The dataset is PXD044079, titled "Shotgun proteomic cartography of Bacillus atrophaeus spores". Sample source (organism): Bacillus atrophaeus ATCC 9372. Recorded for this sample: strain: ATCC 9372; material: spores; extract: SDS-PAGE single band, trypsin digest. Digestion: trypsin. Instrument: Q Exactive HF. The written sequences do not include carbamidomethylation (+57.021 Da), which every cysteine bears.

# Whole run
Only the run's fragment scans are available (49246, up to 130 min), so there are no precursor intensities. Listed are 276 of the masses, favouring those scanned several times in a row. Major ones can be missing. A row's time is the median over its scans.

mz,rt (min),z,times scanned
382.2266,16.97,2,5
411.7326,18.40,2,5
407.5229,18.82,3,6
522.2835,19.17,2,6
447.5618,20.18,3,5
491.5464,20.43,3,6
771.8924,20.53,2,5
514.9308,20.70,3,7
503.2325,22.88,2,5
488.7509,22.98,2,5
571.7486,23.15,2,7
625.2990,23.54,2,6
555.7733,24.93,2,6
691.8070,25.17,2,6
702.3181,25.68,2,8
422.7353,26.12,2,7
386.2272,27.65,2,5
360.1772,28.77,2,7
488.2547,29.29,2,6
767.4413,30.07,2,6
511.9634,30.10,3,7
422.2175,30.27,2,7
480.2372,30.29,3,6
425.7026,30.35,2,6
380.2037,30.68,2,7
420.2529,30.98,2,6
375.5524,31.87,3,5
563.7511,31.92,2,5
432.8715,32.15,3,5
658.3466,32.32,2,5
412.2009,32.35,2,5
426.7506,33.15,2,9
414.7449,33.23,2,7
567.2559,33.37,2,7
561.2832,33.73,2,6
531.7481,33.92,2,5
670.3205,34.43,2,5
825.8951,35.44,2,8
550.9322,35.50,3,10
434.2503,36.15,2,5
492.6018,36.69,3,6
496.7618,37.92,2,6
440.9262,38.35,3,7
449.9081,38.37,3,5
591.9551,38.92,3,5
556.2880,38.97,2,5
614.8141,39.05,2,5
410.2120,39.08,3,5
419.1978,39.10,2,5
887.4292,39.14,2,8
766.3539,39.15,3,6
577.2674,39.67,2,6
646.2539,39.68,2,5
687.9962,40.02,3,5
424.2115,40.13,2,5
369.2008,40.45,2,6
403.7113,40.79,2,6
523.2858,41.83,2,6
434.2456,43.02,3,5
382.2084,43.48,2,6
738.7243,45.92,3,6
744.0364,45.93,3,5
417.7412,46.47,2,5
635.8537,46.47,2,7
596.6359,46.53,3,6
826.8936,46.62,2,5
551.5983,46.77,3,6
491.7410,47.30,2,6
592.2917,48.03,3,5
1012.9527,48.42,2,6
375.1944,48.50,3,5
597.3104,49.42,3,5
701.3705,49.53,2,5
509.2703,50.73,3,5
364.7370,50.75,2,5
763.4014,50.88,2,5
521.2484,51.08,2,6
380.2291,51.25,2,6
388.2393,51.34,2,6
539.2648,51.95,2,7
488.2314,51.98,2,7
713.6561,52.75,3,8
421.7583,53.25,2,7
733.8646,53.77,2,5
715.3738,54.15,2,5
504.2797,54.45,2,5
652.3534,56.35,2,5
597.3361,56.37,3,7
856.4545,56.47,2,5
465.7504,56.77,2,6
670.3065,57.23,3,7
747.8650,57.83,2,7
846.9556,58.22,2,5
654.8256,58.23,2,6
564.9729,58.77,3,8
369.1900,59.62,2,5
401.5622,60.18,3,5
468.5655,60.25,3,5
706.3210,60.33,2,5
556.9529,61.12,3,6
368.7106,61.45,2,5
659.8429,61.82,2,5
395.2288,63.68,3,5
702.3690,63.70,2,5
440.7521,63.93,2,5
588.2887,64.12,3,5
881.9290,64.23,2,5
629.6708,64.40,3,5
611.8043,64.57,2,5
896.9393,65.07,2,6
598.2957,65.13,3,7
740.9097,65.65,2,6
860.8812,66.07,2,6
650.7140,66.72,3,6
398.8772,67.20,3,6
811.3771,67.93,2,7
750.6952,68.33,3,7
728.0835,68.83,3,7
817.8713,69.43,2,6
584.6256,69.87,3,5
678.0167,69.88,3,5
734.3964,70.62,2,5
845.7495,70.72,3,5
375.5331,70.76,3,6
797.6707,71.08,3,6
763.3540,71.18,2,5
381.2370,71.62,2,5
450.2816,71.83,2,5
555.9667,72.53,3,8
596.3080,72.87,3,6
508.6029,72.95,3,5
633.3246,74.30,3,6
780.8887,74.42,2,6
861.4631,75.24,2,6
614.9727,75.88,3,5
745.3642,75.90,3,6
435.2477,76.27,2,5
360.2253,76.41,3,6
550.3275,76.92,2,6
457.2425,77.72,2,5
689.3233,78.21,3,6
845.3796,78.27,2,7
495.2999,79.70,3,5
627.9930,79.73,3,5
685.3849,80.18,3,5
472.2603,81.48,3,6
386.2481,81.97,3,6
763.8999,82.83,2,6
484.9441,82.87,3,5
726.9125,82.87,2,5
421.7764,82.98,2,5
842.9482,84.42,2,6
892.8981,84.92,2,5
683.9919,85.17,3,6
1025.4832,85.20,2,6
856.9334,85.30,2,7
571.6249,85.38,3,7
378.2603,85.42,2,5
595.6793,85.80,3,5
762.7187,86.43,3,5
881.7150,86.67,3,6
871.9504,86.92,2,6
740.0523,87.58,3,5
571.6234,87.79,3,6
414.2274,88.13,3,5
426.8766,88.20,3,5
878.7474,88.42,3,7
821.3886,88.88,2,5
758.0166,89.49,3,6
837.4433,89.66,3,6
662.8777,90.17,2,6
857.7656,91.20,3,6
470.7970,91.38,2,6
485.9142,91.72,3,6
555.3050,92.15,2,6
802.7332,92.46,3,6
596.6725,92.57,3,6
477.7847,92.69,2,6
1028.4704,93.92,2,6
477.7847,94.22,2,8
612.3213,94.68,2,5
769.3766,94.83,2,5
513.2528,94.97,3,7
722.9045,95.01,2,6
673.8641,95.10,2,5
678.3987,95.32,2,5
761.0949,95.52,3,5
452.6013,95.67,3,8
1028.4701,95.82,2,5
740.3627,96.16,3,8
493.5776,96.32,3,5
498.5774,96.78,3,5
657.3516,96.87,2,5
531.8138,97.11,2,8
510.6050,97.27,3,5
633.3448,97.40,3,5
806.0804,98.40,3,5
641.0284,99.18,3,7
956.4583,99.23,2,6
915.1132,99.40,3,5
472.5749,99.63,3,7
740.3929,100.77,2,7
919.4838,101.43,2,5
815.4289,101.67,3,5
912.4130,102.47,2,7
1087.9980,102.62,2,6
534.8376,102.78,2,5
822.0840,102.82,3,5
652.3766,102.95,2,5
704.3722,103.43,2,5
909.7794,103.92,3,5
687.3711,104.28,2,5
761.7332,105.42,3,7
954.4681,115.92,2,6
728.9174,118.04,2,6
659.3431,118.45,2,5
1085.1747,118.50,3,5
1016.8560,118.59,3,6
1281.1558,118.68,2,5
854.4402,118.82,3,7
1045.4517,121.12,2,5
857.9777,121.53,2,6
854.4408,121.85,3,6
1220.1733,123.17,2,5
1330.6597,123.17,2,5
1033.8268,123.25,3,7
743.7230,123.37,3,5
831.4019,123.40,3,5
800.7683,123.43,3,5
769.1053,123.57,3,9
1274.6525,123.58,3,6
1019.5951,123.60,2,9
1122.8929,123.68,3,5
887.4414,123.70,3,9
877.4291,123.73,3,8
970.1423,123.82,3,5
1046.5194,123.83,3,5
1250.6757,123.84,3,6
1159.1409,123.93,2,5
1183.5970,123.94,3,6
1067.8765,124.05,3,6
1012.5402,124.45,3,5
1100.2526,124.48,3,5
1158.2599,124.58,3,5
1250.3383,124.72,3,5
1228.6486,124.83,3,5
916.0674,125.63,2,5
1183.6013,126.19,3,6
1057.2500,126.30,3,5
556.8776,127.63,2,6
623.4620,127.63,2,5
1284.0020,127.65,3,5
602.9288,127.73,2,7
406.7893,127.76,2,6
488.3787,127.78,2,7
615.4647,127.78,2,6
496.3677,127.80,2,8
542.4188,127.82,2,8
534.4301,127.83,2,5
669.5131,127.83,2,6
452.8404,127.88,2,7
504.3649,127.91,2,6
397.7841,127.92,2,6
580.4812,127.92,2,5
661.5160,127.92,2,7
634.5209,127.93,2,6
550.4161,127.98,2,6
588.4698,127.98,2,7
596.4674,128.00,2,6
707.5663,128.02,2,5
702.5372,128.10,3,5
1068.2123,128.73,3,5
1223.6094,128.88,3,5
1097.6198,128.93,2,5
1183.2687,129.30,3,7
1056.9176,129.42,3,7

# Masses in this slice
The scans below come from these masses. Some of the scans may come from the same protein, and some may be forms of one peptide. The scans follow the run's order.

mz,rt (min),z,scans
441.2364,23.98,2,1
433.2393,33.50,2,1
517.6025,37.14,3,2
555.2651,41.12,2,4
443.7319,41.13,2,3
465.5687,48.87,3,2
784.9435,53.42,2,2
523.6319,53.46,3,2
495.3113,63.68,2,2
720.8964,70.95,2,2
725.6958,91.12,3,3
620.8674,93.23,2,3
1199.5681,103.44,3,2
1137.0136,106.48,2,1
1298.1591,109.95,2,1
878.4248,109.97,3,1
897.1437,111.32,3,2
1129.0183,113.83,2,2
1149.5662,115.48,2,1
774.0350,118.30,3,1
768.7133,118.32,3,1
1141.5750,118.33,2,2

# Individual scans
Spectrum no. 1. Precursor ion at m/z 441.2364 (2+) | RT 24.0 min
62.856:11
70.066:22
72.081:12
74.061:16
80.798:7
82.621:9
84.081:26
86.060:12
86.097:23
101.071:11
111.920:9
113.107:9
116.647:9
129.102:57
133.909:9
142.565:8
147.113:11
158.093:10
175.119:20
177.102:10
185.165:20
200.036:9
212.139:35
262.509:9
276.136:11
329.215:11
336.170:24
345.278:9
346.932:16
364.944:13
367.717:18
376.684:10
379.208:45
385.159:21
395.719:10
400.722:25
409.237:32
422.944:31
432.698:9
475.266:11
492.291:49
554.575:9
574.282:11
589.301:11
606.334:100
Sequence: M(ox)KNLGFR (confident, 99%)
From: DNA-directed RNA polymerase subunit beta' (rpoC, A0ABM5M3F4)
Matched peaks: {"imm. K-NH3": 84.081, "imm. L/I": 86.097, "y1-NH3": 158.093, "y1": 175.119, "b2-CH4SO": 212.139, "b2": 276.136, "y6 2+": 367.717, "y3": 379.208, "p-CH4SO 2+": 409.237, "y4-NH3": 475.266, "y4": 492.291, "y5": 606.334}

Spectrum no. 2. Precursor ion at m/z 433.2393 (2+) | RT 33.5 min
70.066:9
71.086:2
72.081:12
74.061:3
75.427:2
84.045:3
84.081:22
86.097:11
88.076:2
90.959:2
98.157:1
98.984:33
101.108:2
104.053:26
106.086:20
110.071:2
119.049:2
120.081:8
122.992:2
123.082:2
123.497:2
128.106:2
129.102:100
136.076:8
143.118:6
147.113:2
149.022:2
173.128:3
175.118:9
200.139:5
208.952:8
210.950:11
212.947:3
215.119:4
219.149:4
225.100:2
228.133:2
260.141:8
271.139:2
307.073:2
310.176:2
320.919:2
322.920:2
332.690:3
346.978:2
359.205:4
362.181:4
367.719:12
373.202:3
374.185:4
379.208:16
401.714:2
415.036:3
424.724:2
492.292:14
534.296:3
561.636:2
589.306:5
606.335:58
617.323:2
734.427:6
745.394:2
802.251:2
Against scan 1, the neutral mass is about 15.99 Da lighter. Shared peaks include that scan's y1, y3, y4, y5 and y6 2+. Shifted by that mass: scan 1's b2 to 260.141.
Sequence: MKNLGFR (confident, 99%)
From: DNA-directed RNA polymerase subunit beta' (rpoC, A0ABM5M3F4)
Matched peaks: {"imm. K-NH3": 84.081, "imm. L/I": 86.097, "imm. K": 101.108, "imm. M": 104.053, "imm. F": 120.081, "y1": 175.118, "b2": 260.141, "y6-NH3 2+": 359.205, "y3-NH3": 362.181, "y6 2+": 367.719, "b3": 374.185, "y3": 379.208, "p-NH3 2+": 424.724, "y4": 492.292, "y5-NH3": 589.306, "y5": 606.335, "y6": 734.427}

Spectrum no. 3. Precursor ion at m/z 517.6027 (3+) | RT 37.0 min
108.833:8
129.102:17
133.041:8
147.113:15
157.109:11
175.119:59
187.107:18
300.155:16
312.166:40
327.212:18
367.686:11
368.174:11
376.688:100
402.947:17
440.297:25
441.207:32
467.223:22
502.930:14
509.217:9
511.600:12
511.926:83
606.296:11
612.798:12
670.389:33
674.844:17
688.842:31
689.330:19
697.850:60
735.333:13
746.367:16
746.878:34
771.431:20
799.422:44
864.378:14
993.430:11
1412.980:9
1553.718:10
Sequence: RGLITEEERYER (confident, 99%)
From: DNA-directed RNA polymerase subunit beta' (rpoC, A0ABM5M3F4)
Matched peaks: {"y1-H2O": 157.109, "y1": 175.119, "y4 2+": 312.166, "b3": 327.212, "y5-H2O 2+": 367.686, "y5-NH3 2+": 368.174, "y5 2+": 376.688, "b4": 440.297, "y6 2+": 441.207, "y3": 467.223, "p-H2O 3+": 511.600, "p-NH3 3+": 511.926, "y4-NH3": 606.296, "y9 2+": 612.798, "b6": 670.389, "b11 2+": 688.842, "y11-NH3 2+": 689.330, "y11 2+": 697.850, "y5-NH3": 735.333, "a7": 771.431, "b7": 799.422, "y6-NH3": 864.378, "y7-NH3": 993.430}

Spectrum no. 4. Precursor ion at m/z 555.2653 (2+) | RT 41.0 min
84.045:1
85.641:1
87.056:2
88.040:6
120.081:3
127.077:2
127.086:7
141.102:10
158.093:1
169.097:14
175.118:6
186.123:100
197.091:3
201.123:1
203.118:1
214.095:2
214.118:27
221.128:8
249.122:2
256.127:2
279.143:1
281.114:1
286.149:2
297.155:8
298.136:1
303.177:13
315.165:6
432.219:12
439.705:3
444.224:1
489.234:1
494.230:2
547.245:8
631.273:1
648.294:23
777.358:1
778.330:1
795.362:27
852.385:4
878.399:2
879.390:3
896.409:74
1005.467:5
Sequence: NVTFTDEQR (confident, 99%)
From: DNA-directed RNA polymerase subunit beta' (rpoC, A0ABM5M3F4)
Matched peaks: {"imm. E-H2O": 84.045, "a1": 87.056, "imm. D": 88.040, "imm. F": 120.081, "y1-NH3": 158.093, "y1": 175.118, "a2": 186.123, "b2-NH3": 197.091, "VT internal": 201.123, "b2": 214.118, "TF-CO internal": 221.128, "TF internal": 249.122, "y2-NH3": 286.149, "b3-H2O": 297.155, "b3-NH3": 298.136, "y2": 303.177, "b3": 315.165, "y3": 432.219, "y7-H2O 2+": 439.705, "b4-H2O": 444.224, "y8-H2O 2+": 489.234, "y4": 547.245, "y5": 648.294, "y6-H2O": 777.358, "y6-NH3": 778.330, "y6": 795.362, "y7-H2O": 878.399, "y7-NH3": 879.390, "y7": 896.409}

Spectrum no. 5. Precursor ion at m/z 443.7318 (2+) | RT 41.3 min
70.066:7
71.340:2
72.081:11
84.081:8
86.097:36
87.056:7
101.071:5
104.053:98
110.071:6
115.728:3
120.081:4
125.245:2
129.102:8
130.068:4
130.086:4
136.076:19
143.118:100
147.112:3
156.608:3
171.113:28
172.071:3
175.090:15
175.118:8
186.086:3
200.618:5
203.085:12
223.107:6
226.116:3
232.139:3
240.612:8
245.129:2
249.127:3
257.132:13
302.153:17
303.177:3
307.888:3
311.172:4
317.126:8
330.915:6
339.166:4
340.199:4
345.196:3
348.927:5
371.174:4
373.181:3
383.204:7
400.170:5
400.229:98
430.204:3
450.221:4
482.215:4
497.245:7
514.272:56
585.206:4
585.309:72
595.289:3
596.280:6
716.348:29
Sequence: GLMANPAGR (confident, 99%)
From: DNA-directed RNA polymerase subunit beta' (rpoC, A0ABM5M3F4)
Matched peaks: {"imm. P": 70.066, "imm. L/I": 86.097, "imm. N": 87.056, "imm. M": 104.053, "a2": 143.118, "b2": 171.113, "MA-CO internal": 175.090, "y1": 175.118, "AN internal": 186.086, "y4 2+": 200.618, "MA internal": 203.085, "PAG internal": 226.116, "y2": 232.139, "LM internal": 245.129, "y5-NH3 2+": 249.127, "b3": 302.153, "y3": 303.177, "MAN internal": 317.126, "y4-NH3": 383.204, "y4": 400.229, "y5-NH3": 497.245, "y5": 514.272, "y6": 585.309, "y7": 716.348}

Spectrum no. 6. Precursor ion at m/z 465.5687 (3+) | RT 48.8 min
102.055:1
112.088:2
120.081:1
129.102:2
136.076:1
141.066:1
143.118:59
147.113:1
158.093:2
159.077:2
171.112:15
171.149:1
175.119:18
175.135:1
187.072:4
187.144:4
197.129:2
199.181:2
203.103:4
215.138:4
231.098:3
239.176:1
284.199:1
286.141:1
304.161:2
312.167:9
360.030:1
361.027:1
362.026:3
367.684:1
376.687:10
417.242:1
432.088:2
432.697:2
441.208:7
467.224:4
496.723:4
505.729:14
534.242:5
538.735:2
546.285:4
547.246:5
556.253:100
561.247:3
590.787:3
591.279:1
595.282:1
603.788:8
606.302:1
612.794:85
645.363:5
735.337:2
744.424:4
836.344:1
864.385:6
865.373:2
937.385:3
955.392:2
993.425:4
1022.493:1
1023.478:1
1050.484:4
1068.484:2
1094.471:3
Relative to scan 3, this peptide measures about 156.10 Da lighter. The peaks in common include that scan's y1, y3, y4 2+, y5 2+, y6 2+ and y9 2+. Shifted by that mass: scan 3's b3 to 171.112 (b2 here), b4 to 284.199 (b3 here).
Sequence: GLITEEERYER (confident, 99%)
From: DNA-directed RNA polymerase subunit beta' (rpoC, A0ABM5M3F4)
Matched peaks: {"imm. E": 102.055, "imm. R-NH3": 112.088, "imm. Y": 136.076, "a2": 143.118, "y1-NH3": 158.093, "b2": 171.112, "y1": 175.119, "IT-CO internal": 187.144, "IT-H2O internal": 197.129, "TE-CO internal": 203.103, "IT internal": 215.138, "TE internal": 231.098, "b3": 284.199, "y2": 304.161, "y4 2+": 312.167, "y5-H2O 2+": 367.684, "y5 2+": 376.687, "y6-NH3 2+": 432.697, "y6 2+": 441.208, "y3": 467.224, "y7-H2O 2+": 496.723, "y7 2+": 505.729, "y8-H2O 2+": 547.246, "y8 2+": 556.253, "y9-H2O 2+": 603.788, "y4-NH3": 606.302, "y9 2+": 612.794, "y5-NH3": 735.337, "y6-NH3": 864.385, "y7-NH3": 993.425, "y8-NH3": 1094.471}
Apparently also in the isolation window: GEVVEELR (2+), giving b2 187.072, b3 286.141, y3 417.242, y4 546.285, y6 744.424

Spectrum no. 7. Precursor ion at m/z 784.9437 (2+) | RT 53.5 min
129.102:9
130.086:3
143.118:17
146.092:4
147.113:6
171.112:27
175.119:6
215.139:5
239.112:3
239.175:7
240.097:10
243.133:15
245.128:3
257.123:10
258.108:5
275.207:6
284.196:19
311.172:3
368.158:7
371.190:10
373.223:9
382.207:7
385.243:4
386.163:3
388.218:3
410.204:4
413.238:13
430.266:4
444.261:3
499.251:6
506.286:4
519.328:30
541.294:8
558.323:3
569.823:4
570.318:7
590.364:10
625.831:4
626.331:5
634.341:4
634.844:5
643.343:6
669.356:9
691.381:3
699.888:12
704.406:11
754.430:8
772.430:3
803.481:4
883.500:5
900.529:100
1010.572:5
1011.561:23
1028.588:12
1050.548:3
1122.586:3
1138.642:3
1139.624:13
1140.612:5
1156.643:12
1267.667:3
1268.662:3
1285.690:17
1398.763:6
Sequence: AVIEQQPVNAPFKK (confident, 99%)
From: DNA-directed RNA polymerase subunit beta' (rpoC, A0ABM5M3F4)
Matched peaks: {"y1-H2O": 129.102, "y1-NH3": 130.086, "a2": 143.118, "y1": 147.113, "b2": 171.112, "IE-CO internal": 215.139, "EQ-H2O internal": 240.097, "IE internal": 243.133, "PF internal": 245.128, "QQ internal": 257.123, "EQ internal": 258.108, "y2": 275.207, "b3": 284.196, "PVN internal": 311.172, "EQQ-H2O internal": 368.158, "IEQ internal": 371.190, "PFK internal": 373.223, "PVNA internal": 382.207, "a4": 385.243, "EQQ internal": 386.163, "b4": 413.238, "APFK internal": 444.261, "IEQQ internal": 499.251, "y9-NH3 2+": 506.286, "y4": 519.328, "b5": 541.294, "y10-NH3 2+": 570.318, "y5": 590.364, "PVNAPF internal": 626.331, "y11-H2O 2+": 634.341, "y11-H2O 2+ M+1": 634.844, "y11 2+": 643.343, "b6": 669.356, "y12-NH3 2+": 691.381, "y12 2+": 699.888, "y6": 704.406, "y7": 803.481, "y8-NH3": 883.500, "y8": 900.529, "y9-NH3": 1011.561, "y9": 1028.588, "b10": 1050.548, "y10-NH3": 1139.624, "y10": 1156.643, "y11-H2O": 1267.667, "y11-NH3": 1268.662, "y11": 1285.690, "y12": 1398.763}

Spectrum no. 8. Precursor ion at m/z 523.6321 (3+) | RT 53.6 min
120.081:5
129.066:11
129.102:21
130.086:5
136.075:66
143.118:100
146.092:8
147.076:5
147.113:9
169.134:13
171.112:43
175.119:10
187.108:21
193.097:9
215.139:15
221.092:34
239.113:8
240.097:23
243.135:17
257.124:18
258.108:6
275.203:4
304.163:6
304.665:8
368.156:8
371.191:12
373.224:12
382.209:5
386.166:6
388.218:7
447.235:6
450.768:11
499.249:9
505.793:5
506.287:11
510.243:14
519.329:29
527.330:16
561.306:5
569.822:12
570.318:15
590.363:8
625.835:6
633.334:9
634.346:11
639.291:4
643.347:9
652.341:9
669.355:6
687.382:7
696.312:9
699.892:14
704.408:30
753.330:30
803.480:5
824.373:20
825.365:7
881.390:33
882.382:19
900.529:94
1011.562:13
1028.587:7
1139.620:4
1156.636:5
The same neutral mass as scan 7, in a different charge state and at about the same time. The peaks in common include that scan's y5, y6, y7, y8, y9, y10, y11 2+ and y12 2+.
Sequence: AVIEQQPVNAPFKK (confident, 99%)
From: DNA-directed RNA polymerase subunit beta' (rpoC, A0ABM5M3F4)
Matched peaks: {"imm. F": 120.081, "y1-H2O": 129.102, "y1-NH3": 130.086, "a2": 143.118, "y1": 147.113, "b2": 171.112, "IE-CO internal": 215.139, "EQ-H2O internal": 240.097, "IE internal": 243.135, "QQ internal": 257.124, "EQ internal": 258.108, "EQQ-H2O internal": 368.156, "IEQ internal": 371.191, "PFK internal": 373.224, "PVNA internal": 382.209, "EQQ internal": 386.166, "y8 2+": 450.768, "IEQQ internal": 499.249, "y9-NH3 2+": 506.287, "y4": 519.329, "y10-NH3 2+": 570.318, "y5": 590.363, "y11-H2O 2+": 634.346, "y11 2+": 643.347, "b6": 669.355, "y6-NH3": 687.382, "y12 2+": 699.892, "y6": 704.408, "y7": 803.480, "y8": 900.529, "y9-NH3": 1011.562, "y9": 1028.587, "y10-NH3": 1139.620, "y10": 1156.636}
Apparently also in the isolation window: YGAGGEGFMR (2+), giving y1 175.119, b2 221.092, y5 639.291, y6 696.312, y7 753.330, y8 824.373, y9 881.390

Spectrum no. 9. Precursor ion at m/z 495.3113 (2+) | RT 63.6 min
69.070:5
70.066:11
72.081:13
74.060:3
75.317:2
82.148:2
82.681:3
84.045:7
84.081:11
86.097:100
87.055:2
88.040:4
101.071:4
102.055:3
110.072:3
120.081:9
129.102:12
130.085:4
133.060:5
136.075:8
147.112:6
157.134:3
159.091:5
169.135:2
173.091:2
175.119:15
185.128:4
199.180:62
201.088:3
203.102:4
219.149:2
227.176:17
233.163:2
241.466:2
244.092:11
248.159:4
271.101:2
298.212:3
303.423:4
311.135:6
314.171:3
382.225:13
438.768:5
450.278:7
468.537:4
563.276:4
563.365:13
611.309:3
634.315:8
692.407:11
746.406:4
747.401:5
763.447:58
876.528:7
Sequence: IIAEIFKR (confident, 99%)
From: DNA-directed RNA polymerase subunit beta' (rpoC, A0ABM5M3F4)
Matched peaks: {"imm. E-H2O": 84.045, "imm. K-NH3": 84.081, "imm. L/I": 86.097, "imm. E": 102.055, "imm. F": 120.081, "IA-CO internal": 157.134, "AE-CO internal": 173.091, "y1": 175.119, "IA internal": 185.128, "a2": 199.180, "AE internal": 201.088, "b2": 227.176, "b3": 298.212, "IAE internal": 314.171, "y6 2+": 382.225, "y7 2+": 438.768, "y3": 450.278, "y4": 563.365, "y5": 692.407, "y6": 763.447, "y7": 876.528}

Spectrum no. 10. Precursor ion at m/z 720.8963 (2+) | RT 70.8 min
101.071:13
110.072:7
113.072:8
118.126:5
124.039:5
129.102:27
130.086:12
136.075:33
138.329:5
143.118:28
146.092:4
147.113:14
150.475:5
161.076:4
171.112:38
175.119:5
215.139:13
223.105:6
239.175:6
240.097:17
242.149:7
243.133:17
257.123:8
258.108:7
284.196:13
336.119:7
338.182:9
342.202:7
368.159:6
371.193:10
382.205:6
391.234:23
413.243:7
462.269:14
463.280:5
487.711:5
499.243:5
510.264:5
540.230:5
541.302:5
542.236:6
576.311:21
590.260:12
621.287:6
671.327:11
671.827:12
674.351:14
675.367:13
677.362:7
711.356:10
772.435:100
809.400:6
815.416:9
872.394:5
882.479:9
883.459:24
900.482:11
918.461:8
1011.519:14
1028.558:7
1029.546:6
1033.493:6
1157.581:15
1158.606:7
Compared with scan 7, the neutral mass is about 128.09 Da lighter. The peaks in common include scan 7's b2, b3, b4, b5 and y1. Shifted by that mass: that scan's y4 to 391.234 (y3 here), y5 to 462.269 (y4 here), y6 to 576.311 (y5 here), y8 to 772.435 (y7 here), y9 to 900.482 (y8 here).
Sequence: AVIEQQPVNAPFK (confident, 99%)
From: DNA-directed RNA polymerase subunit beta' (rpoC, A0ABM5M3F4)
Matched peaks: {"imm. Q": 101.071, "y1-H2O": 129.102, "y1-NH3": 130.086, "a2": 143.118, "y1": 147.113, "b2": 171.112, "IE-CO internal": 215.139, "EQ-H2O internal": 240.097, "IE internal": 243.133, "QQ internal": 257.123, "EQ internal": 258.108, "b3": 284.196, "VIE internal": 342.202, "IEQ internal": 371.193, "PVNA internal": 382.205, "y3": 391.234, "b4": 413.243, "y4": 462.269, "b5": 541.302, "y5": 576.311, "y7": 772.435, "y8-NH3": 883.459, "y8": 900.482, "y9-NH3": 1011.519, "y9": 1028.558, "y10": 1157.581}

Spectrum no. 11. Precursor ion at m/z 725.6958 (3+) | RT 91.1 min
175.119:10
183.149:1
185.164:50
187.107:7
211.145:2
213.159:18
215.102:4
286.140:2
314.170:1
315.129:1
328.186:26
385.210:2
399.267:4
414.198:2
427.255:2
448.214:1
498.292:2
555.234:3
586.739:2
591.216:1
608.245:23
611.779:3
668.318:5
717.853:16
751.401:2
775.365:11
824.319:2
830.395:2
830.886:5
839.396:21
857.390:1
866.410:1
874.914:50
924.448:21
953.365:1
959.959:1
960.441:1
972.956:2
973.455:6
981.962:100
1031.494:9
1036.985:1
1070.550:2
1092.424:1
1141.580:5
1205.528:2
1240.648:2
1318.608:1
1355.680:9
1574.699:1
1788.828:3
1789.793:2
Sequence: LVDVAQDVIIRETDCGTDR (confident, 99%)
From: DNA-directed RNA polymerase subunit beta' (rpoC, A0ABM5M3F4)
Matched peaks: {"y1": 175.119, "a2": 185.164, "VD-CO internal": 187.107, "b2": 213.159, "VD internal": 215.102, "DVA internal": 286.140, "VDV internal": 314.170, "AQD internal": 315.129, "b3": 328.186, "VDVA internal": 385.210, "DVAQ internal": 414.198, "b4": 427.255, "y4": 448.214, "b5": 498.292, "y9 2+": 555.234, "y5-NH3": 591.216, "y5": 608.245, "y10 2+": 611.779, "y11 2+": 668.318, "y12 2+": 717.853, "y13 2+": 775.365, "y7": 824.319, "y14-H2O 2+": 830.395, "y14-NH3 2+": 830.886, "y14 2+": 839.396, "y15 2+": 874.914, "y16 2+": 924.448, "y8": 953.365, "y17-H2O 2+": 972.956, "y17-NH3 2+": 973.455, "y17 2+": 981.962, "y18 2+": 1031.494, "y10-NH3": 1205.528, "y11-NH3": 1318.608}

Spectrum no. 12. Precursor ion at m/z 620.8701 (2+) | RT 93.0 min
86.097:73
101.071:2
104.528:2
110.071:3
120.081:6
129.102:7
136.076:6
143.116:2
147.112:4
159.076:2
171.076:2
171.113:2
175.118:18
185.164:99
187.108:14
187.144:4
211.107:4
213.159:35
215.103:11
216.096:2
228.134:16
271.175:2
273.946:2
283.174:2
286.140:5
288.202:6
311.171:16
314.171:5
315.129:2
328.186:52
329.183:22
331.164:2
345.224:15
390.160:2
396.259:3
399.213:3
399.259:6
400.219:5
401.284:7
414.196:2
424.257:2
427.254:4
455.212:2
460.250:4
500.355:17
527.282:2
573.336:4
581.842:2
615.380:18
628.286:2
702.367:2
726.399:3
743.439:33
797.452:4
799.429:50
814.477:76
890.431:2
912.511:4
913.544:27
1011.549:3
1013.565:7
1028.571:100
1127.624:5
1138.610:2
Against scan 11, this peptide measures about 934.34 Da lighter. Shared peaks include scan 11's b2, b3, b4 and y1.
Sequence: LVDVAQDVIIR (fairly confident, 90%)
From: DNA-directed RNA polymerase subunit beta' (rpoC, A0ABM5M3F4)
Matched peaks: {"imm. L/I": 86.097, "imm. Q": 101.071, "VA-CO internal": 143.116, "VA internal": 171.113, "y1": 175.118, "a2": 185.164, "VD-CO internal": 187.108, "b2": 213.159, "VD internal": 215.103, "y2-NH3": 271.175, "DVA internal": 286.140, "y2": 288.202, "VDV internal": 314.171, "AQD internal": 315.129, "b3": 328.186, "a4": 399.259, "y3": 401.284, "DVAQ internal": 414.196, "b4": 427.254, "y4": 500.355, "y5": 615.380, "y6": 743.439, "y7-NH3": 797.452, "y7": 814.477, "y8": 913.544, "y9-NH3": 1011.549, "y9": 1028.571}

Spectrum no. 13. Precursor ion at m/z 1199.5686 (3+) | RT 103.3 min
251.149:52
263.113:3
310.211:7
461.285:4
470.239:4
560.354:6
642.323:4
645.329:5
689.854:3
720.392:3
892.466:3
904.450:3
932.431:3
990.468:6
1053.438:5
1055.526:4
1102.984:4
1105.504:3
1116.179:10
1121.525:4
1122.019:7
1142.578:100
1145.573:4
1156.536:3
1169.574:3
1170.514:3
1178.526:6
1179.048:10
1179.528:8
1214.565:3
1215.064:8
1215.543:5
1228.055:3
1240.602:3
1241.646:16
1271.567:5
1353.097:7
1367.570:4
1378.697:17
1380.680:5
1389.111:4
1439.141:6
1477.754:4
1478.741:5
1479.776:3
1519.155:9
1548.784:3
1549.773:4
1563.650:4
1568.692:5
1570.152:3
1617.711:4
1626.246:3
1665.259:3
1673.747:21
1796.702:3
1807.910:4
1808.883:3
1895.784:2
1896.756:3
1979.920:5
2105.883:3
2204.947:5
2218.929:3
Sequence: LHPLVCTAYNADFDGDQMAVHVPLSAEAQAEAR (confident, 99%)
From: DNA-directed RNA polymerase subunit beta' (rpoC, A0ABM5M3F4)
Matched peaks: {"b2": 251.149, "PLV internal": 310.211, "b4": 461.285, "PLVC internal": 470.239, "b5": 560.354, "PLVCTA internal": 642.323, "y6": 645.329, "y13 2+": 689.854, "b6": 720.392, "b8": 892.466, "y17 2+": 904.450, "y9": 932.431, "y19 2+": 990.468, "b9": 1055.526, "y31 3+": 1116.179, "y21 2+": 1121.525, "y21 2+ M+1": 1122.019, "y11": 1142.578, "b10": 1169.574, "y22-NH3 2+": 1170.514, "b21 2+": 1178.526, "y22 2+": 1179.048, "y23 2+": 1214.565, "y23 2+ M+1": 1215.064, "b22 2+": 1228.055, "b11": 1240.602, "y12": 1241.646, "y24 2+": 1271.567, "y25 2+": 1353.097, "y13": 1378.697, "y27 2+": 1439.141, "y14": 1477.754, "y28 2+": 1519.155, "y15": 1548.784, "y29 2+": 1568.692, "b14": 1617.711, "y31-NH3 2+": 1665.259, "y31 2+": 1673.747, "y17": 1807.910, "y19": 1979.920}

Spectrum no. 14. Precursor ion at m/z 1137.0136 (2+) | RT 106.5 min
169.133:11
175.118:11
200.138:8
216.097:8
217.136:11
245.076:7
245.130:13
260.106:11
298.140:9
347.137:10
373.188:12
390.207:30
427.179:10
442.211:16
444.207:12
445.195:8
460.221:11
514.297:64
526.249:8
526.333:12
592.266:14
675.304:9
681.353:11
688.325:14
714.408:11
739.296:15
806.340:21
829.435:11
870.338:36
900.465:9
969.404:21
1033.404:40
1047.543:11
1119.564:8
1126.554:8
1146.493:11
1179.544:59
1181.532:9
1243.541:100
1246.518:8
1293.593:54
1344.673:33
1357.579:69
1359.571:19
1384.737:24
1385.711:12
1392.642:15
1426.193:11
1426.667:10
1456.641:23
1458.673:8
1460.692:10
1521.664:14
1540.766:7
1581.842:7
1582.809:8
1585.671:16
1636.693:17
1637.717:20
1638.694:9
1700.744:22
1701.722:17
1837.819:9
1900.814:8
Sequence: LMQSLDEVNPIYMM(ox)SDSGAR (confident, 98%)
From: DNA-directed RNA polymerase subunit beta' (rpoC, A0ABM5M3F4)
Matched peaks: {"y1": 175.118, "QS internal": 216.097, "a2": 217.136, "DE internal": 245.076, "b2": 245.130, "MQ internal": 260.106, "MQS internal": 347.137, "b3": 373.188, "y4": 390.207, "b4-H2O": 442.211, "QSLD internal": 444.207, "b4": 460.221, "y6": 592.266, "y7-CH4SO": 675.304, "b6": 688.325, "y7": 739.296, "y8-CH4SO": 806.340, "y8": 870.338, "y9-CH4SO": 969.404, "y9": 1033.404, "y10": 1146.493, "y11-CH4SO": 1179.544, "y11": 1243.541, "y12": 1357.579, "y13-CH4SO": 1392.642, "y13": 1456.641, "y14": 1585.671, "y15": 1700.744, "y17": 1900.814}
Apparently also in the isolation window: AKQVVPVHYNTFPVIQQDPEAFADSLPGGVGK (3+), giving b2 200.138, y6 514.297, b5 526.333, y8 714.408, y9 829.435, y11 1047.543, y14 1344.673, b12 1384.737

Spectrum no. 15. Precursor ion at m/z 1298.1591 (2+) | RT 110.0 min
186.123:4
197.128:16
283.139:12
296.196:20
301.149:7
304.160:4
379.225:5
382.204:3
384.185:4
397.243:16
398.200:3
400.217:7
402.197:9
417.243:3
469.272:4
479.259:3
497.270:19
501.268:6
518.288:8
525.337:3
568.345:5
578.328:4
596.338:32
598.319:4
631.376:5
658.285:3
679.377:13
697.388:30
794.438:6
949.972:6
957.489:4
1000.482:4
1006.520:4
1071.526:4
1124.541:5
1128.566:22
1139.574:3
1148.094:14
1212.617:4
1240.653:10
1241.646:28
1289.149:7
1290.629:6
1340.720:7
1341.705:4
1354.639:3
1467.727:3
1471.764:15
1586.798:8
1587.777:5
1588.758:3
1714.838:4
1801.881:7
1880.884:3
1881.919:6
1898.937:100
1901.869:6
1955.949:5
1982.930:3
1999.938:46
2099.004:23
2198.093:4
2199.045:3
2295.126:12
Sequence: DGKPVVTPSQDMVLGNYYLTLER (confident, 99%)
From: DNA-directed RNA polymerase subunit beta' (rpoC, A0ABM5M3F4)
Matched peaks: {"GK internal": 186.123, "PV internal": 197.128, "b3-H2O": 283.139, "PVV internal": 296.196, "b3": 301.149, "y2": 304.160, "PVVT internal": 397.243, "b4": 398.200, "y3-NH3": 400.217, "y3": 417.243, "a5": 469.272, "b5-H2O": 479.259, "b5": 497.270, "y4-NH3": 501.268, "y4": 518.288, "a6": 568.345, "b6-H2O": 578.328, "b6": 596.338, "y5": 631.376, "PSQDMV internal": 658.285, "b7-H2O": 679.377, "b7": 697.388, "b8": 794.438, "y16 2+": 949.972, "y7": 957.489, "y17 2+": 1000.482, "y8": 1071.526, "b11": 1124.541, "y9": 1128.566, "y20-NH3 2+": 1139.574, "y20 2+": 1148.094, "y22 2+": 1240.653, "y10": 1241.646, "p-H2O 2+": 1289.149, "y11": 1340.720, "b14": 1467.727, "y12": 1471.764, "y13": 1586.798, "y14": 1714.838, "b17": 1801.881, "y16-H2O": 1880.884, "y16-NH3": 1881.919, "y16": 1898.937, "y17-NH3": 1982.930, "y19": 2198.093, "y20": 2295.126}

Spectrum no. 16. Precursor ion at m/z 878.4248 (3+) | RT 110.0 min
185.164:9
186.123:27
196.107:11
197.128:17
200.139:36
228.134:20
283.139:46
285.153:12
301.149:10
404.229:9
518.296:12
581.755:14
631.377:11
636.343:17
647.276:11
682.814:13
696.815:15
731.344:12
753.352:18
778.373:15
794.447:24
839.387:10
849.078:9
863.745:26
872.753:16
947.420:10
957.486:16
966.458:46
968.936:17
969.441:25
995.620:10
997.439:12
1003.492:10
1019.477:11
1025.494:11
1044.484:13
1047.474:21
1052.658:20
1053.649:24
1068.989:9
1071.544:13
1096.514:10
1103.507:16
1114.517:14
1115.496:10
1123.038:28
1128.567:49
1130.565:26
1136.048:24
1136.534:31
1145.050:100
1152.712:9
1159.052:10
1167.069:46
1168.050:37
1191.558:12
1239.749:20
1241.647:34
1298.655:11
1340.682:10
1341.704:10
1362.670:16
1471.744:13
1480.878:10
Relative to scan 15, this peptide measures about 37.95 Da heavier. Shared peaks include scan 15's b8, y4, y5, y7, y8, y9, y10 and y12. Shifted by that mass, divided by the ion's charge: scan 15's y16 2+ to 968.936, y17 2+ to 1019.477, y20 2+ to 1167.069.
Sequence: DGKPVVTPSQDMVLGNYYLTLER with a calcium ion in place of two protons (+37.947 Da); the site is not settled (fairly confident, 90%)
From: DNA-directed RNA polymerase subunit beta' (rpoC, A0ABM5M3F4)
Matched peaks: {"b3-H2O": 283.139, "LGN internal": 285.153, "b3": 301.149, "y4": 518.296, "b11 2+": 581.755, "y5": 631.377, "b12 2+": 647.276, "b13 2+": 696.815, "b14 2+": 753.352, "y20 3+": 778.373, "b8": 794.447, "p-NH3 3+": 872.753, "y7": 957.486, "y16 2+": 968.936, "y16 2+ M+1": 969.441, "y17 2+": 1019.477, "y18 2+": 1068.989, "y8": 1071.544, "y9": 1128.567, "y20 2+": 1167.069, "y10": 1241.647, "y12": 1471.744}

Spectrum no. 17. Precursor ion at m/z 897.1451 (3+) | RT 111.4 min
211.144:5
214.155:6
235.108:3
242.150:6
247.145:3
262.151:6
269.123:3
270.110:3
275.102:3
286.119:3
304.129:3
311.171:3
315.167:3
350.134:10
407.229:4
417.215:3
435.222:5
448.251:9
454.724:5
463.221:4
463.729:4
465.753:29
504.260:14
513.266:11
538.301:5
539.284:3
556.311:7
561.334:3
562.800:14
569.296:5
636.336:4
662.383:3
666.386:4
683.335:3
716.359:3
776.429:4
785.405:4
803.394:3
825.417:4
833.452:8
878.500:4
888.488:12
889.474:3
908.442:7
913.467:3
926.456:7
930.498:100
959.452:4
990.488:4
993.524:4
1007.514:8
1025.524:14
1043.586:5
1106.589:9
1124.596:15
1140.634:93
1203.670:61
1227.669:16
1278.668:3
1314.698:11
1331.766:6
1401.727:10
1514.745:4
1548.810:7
Sequence: not identified

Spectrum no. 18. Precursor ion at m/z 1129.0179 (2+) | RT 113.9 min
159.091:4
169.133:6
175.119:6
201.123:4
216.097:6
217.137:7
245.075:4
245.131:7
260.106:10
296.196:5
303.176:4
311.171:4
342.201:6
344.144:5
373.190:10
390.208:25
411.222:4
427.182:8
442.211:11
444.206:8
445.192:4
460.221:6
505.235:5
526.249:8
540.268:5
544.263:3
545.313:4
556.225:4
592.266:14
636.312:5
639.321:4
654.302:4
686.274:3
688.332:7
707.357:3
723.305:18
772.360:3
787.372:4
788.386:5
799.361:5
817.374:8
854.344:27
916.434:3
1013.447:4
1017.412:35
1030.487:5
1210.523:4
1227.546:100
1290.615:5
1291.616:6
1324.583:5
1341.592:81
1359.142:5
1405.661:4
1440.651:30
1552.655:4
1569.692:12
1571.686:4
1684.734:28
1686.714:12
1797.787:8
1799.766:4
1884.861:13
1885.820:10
Compared with scan 14, this peptide measures about 15.99 Da lighter. The peaks in common include that scan's b2, b3, b4, b6, y1, y4 and y6. Shifted by that mass: that scan's y7 to 723.305, y8 to 854.344, y9 to 1017.412, y11 to 1227.546, y12 to 1341.592.
Sequence: LMQSLDEVNPIYMMSDSGAR (confident, 99%)
From: DNA-directed RNA polymerase subunit beta' (rpoC, A0ABM5M3F4)
Matched peaks: {"y1": 175.119, "SL internal": 201.123, "QS internal": 216.097, "a2": 217.137, "DE internal": 245.075, "b2": 245.131, "MQ internal": 260.106, "y3": 303.176, "VNP internal": 311.171, "DEV internal": 344.144, "b3": 373.190, "y4": 390.208, "b4-H2O": 442.211, "QSLD internal": 444.206, "SLDE internal": 445.192, "b4": 460.221, "y5": 505.235, "y6": 592.266, "b6": 688.332, "y7": 723.305, "b7-H2O": 799.361, "b7": 817.374, "y8": 854.344, "b8": 916.434, "b9-NH3": 1013.447, "y9": 1017.412, "b9": 1030.487, "y11-NH3": 1210.523, "y11": 1227.546, "y12": 1341.592, "y13": 1440.651, "y14-NH3": 1552.655, "y14": 1569.692, "y15": 1684.734, "y16": 1797.787, "y17": 1884.861}

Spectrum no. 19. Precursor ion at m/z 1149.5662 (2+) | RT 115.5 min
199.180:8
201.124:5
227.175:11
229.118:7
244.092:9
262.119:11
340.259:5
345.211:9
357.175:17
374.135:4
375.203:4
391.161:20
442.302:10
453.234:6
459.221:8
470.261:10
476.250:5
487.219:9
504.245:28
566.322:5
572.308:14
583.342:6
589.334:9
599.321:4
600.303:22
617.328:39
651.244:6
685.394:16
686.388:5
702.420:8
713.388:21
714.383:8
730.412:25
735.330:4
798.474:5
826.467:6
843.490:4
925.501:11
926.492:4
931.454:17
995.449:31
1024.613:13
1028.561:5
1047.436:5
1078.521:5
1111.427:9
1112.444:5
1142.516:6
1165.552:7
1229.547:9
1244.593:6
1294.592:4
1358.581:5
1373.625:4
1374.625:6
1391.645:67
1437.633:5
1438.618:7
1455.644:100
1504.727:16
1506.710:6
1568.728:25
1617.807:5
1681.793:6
Sequence: LIFNEILPESFPYM(ox)NEPTK (fairly confident, 90%)
From: DNA-directed RNA polymerase subunit beta' (rpoC, A0ABM5M3F4)
Matched peaks: {"a2": 199.180, "b2": 227.175, "NE internal": 244.092, "FN internal": 262.119, "y3": 345.211, "NEI internal": 357.175, "IFN internal": 375.203, "FNE internal": 391.161, "NEIL internal": 470.261, "IFNE internal": 504.245, "a5": 589.334, "b5-H2O": 599.321, "b5-NH3": 600.303, "b5": 617.328, "PYM(ox)NE internal": 651.244, "a6": 702.420, "b6-NH3": 713.388, "b6": 730.412, "y6": 735.330, "b7-NH3": 826.467, "b7": 843.490, "y8-CH4SO": 931.454, "y8": 995.449, "y9-CH4SO": 1078.521, "y9": 1142.516, "y10-CH4SO": 1165.552, "y10": 1229.547, "y11-CH4SO": 1294.592, "y11": 1358.581, "y12-CH4SO": 1391.645, "y12-H2O": 1437.633, "y12-NH3": 1438.618, "y12": 1455.644, "y13-CH4SO": 1504.727, "y13": 1568.728, "y14-CH4SO": 1617.807}

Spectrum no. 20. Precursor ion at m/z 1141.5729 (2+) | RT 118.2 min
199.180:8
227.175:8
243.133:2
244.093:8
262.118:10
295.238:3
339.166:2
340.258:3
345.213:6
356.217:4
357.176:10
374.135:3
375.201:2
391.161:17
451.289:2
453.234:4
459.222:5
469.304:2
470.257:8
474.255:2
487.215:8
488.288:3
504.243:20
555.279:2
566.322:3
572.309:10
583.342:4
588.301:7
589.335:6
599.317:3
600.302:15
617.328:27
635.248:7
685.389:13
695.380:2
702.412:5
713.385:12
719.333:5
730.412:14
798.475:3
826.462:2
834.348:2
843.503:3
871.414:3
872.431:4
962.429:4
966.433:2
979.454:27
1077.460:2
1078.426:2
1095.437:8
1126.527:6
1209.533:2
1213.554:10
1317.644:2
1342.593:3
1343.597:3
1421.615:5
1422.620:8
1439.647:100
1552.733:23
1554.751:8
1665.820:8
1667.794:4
Against scan 19, the neutral mass is about 15.99 Da lighter. The peaks in common include that scan's b2, b5, b6, b7 and y3. Shifted by that mass: scan 19's y6 to 719.333, y8 to 979.454, y9 to 1126.527, y10 to 1213.554, y11 to 1342.593.
Sequence: LIFNEILPESFPYMNEPTK (confident, 99%)
From: DNA-directed RNA polymerase subunit beta' (rpoC, A0ABM5M3F4)
Matched peaks: {"a2": 199.180, "b2": 227.175, "EI internal": 243.133, "NE internal": 244.093, "FN internal": 262.118, "NEI-H2O internal": 339.166, "y3": 345.213, "EIL internal": 356.217, "NEI internal": 357.176, "IFN internal": 375.201, "FNE internal": 391.161, "NEIL internal": 470.257, "y4": 474.255, "b4": 488.288, "IFNE internal": 504.243, "y5": 588.301, "a5": 589.335, "b5-H2O": 599.317, "b5-NH3": 600.302, "b5": 617.328, "PYMNE internal": 635.248, "b6-NH3": 713.385, "y6": 719.333, "b6": 730.412, "b7-NH3": 826.462, "b7": 843.503, "y8-NH3": 962.429, "y8": 979.454, "y9": 1126.527, "y10": 1213.554, "y11": 1342.593, "y11 M+1": 1343.597, "y12-NH3": 1422.620, "y12": 1439.647, "y13": 1552.733, "y14": 1665.820}

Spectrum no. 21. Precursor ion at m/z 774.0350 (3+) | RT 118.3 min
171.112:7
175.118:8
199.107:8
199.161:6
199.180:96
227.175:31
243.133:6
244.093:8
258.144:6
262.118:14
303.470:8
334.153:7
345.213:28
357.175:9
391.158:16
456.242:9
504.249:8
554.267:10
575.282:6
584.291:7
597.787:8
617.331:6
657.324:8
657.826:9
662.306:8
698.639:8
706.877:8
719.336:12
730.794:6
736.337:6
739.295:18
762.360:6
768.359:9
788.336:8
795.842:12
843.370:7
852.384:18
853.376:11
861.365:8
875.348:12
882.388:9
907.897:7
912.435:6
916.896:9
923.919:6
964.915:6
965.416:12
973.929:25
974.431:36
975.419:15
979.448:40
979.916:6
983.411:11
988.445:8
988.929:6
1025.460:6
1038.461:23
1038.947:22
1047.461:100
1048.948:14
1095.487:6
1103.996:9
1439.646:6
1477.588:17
Against scan 20, this peptide measures about 37.95 Da heavier. The peaks in common include that scan's b2, b5, y3, y6 and y8. Moved by the same mass: that scan's y12 to 1477.588.
Sequence: LIFNEILPESFPYMNEPTK with a calcium ion in place of two protons (+37.947 Da) (unlocalised) (fairly confident, 90%)
From: DNA-directed RNA polymerase subunit beta' (rpoC, A0ABM5M3F4)
Matched peaks: {"PT-CO internal": 171.112, "PT internal": 199.107, "a2": 199.180, "b2": 227.175, "EI internal": 243.133, "NE internal": 244.093, "FN internal": 262.118, "y3": 345.213, "NEI internal": 357.175, "FNE internal": 391.158, "y4-H2O": 456.242, "b5": 617.331, "y17 3+": 698.639, "y6": 719.336, "y12-NH3 2+": 730.794, "y18 3+": 736.337, "y12 2+": 739.295, "p-NH3 3+": 768.359, "y13 2+": 795.842, "y14-H2O 2+": 843.370, "y14 2+": 852.384, "y7": 882.388, "y15-H2O 2+": 907.897, "y15 2+": 916.896, "y16-H2O 2+": 964.915, "y16-NH3 2+": 965.416, "y16 2+": 973.929, "y16 2+ M+1": 974.431, "y8": 979.448, "y17-H2O 2+": 1038.461, "y17-NH3 2+": 1038.947, "y17 2+": 1047.461, "y18-NH3 2+": 1095.487, "y18 2+": 1103.996, "y12": 1477.588}

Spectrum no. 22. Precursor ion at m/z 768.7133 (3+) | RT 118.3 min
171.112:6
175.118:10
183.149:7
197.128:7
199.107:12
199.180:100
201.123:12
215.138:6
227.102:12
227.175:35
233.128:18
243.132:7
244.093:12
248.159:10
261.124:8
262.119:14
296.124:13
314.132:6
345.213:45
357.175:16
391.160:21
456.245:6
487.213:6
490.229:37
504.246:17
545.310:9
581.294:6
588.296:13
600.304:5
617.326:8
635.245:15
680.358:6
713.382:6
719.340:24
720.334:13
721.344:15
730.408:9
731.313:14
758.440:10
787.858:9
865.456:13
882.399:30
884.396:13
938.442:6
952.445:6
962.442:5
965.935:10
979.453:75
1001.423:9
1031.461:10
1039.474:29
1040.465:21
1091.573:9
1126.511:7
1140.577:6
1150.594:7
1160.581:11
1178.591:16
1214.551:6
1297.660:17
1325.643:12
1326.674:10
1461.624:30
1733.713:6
Relative to scan 20, the neutral mass is about 21.99 Da heavier. Shared peaks include that scan's b2, b5, b6, y3, y5, y6, y8 and y9. Shifted by that mass: scan 20's y12 to 1461.624.
Sequence: LIFNEILPESFPYMNEPTK + a sodium ion in place of a proton (+21.982 Da) (site open) (fairly confident, 90%)
From: DNA-directed RNA polymerase subunit beta' (rpoC, A0ABM5M3F4)
Matched peaks: {"PT-CO internal": 171.112, "PT internal": 199.107, "a2": 199.180, "EI-CO internal": 215.138, "EP internal": 227.102, "b2": 227.175, "PY-CO internal": 233.128, "EI internal": 243.132, "NE internal": 244.093, "y2": 248.159, "PY internal": 261.124, "FN internal": 262.119, "y3": 345.213, "NEI internal": 357.175, "FNE internal": 391.160, "y4-H2O": 456.245, "y8 2+": 490.229, "IFNE internal": 504.246, "y5": 588.296, "b5-NH3": 600.304, "b5": 617.326, "PYMNE internal": 635.245, "b6-NH3": 713.382, "y6": 719.340, "b6": 730.408, "y12 2+": 731.313, "y13 2+": 787.858, "y7": 882.399, "y16 2+": 965.935, "y8": 979.453, "y17 2+": 1039.474, "b9": 1091.573, "y9": 1126.511, "b10-H2O": 1160.581, "b10": 1178.591, "y12": 1461.624}

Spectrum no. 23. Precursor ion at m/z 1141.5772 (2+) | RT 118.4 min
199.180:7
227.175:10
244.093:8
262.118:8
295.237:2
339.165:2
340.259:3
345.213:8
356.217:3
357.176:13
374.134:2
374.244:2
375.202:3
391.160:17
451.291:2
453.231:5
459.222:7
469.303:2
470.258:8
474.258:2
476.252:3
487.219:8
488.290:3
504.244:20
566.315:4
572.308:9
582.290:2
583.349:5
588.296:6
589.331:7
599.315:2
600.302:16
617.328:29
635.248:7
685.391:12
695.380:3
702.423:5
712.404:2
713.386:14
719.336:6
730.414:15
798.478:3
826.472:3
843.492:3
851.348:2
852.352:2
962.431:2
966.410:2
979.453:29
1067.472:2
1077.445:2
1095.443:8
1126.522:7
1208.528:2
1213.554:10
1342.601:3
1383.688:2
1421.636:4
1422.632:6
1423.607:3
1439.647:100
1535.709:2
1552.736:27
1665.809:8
The same precursor as scan 20 and at about the same time. Shared peaks include scan 20's y6, y8, y9, y10, y11, y12, y13 and y14.
Sequence: LIFNEILPESFPYMNEPTK (confident, 99%)
From: DNA-directed RNA polymerase subunit beta' (rpoC, A0ABM5M3F4)
Matched peaks: {"a2": 199.180, "b2": 227.175, "NE internal": 244.093, "FN internal": 262.118, "NEI-H2O internal": 339.165, "y3": 345.213, "EIL internal": 356.217, "NEI internal": 357.176, "b3": 374.244, "IFN internal": 375.202, "FNE internal": 391.160, "NEIL internal": 470.258, "y4": 474.258, "b4": 488.290, "IFNE internal": 504.244, "y5": 588.296, "a5": 589.331, "b5-H2O": 599.315, "b5-NH3": 600.302, "b5": 617.328, "PYMNE internal": 635.248, "b6-H2O": 712.404, "b6-NH3": 713.386, "y6": 719.336, "b6": 730.414, "b7-NH3": 826.472, "b7": 843.492, "y8-NH3": 962.431, "y8": 979.453, "y9": 1126.522, "y10": 1213.554, "y11": 1342.601, "y12-H2O": 1421.636, "y12-NH3": 1422.632, "y12": 1439.647, "y13-NH3": 1535.709, "y13": 1552.736, "y14": 1665.809}

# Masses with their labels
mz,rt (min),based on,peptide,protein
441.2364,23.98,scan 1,M(ox)KNLGFR,rpoC
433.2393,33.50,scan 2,MKNLGFR,rpoC
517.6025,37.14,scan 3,RGLITEEERYER,rpoC
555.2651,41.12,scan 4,NVTFTDEQR,rpoC
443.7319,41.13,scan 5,GLMANPAGR,rpoC
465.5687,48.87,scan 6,GLITEEERYER,rpoC
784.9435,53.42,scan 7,AVIEQQPVNAPFKK,rpoC
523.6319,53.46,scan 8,AVIEQQPVNAPFKK,rpoC
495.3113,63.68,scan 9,IIAEIFKR,rpoC
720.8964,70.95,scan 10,AVIEQQPVNAPFK,rpoC
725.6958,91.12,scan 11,LVDVAQDVIIRETDCGTDR,rpoC
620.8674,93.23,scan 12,LVDVAQDVIIR,rpoC
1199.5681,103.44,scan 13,LHPLVCTAYNADFDGDQMAVHVPLSAEAQAEAR,rpoC
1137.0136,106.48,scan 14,LMQSLDEVNPIYMM(ox)SDSGAR,rpoC
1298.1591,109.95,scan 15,DGKPVVTPSQDMVLGNYYLTLER,rpoC
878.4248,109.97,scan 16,"DGKPVVTPSQDMVLGNYYLTLER and a calcium ion in place of two protons (+37.947 Da), position not fixed by the fragments",rpoC
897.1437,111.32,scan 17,no label,-
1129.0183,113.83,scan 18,LMQSLDEVNPIYMMSDSGAR,rpoC
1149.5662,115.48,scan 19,LIFNEILPESFPYM(ox)NEPTK,rpoC
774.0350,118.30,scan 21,LIFNEILPESFPYMNEPTK with a calcium ion in place of two protons (+37.947 Da) (unlocalised),rpoC
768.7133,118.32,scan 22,"LIFNEILPESFPYMNEPTK plus a sodium ion in place of a proton (+21.982 Da), site not determined",rpoC
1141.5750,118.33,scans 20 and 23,LIFNEILPESFPYMNEPTK,rpoC

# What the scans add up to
- Scans 1, 2, 3, 4, 5, 6, 7, 8, 9, 10, 11, 12, 13, 14, 15, 16, 18, 19, 20, 21, 22 and 23: 14 peptides of DNA-directed RNA polymerase subunit beta' (rpoC, A0ABM5M3F4). These scans cover residues 438-470, 484-506, 546-554, 565-583, 604-617, 623-630, 643-649, 689-700, 716-735, 749-757 and 804-822 of its 1199 residues.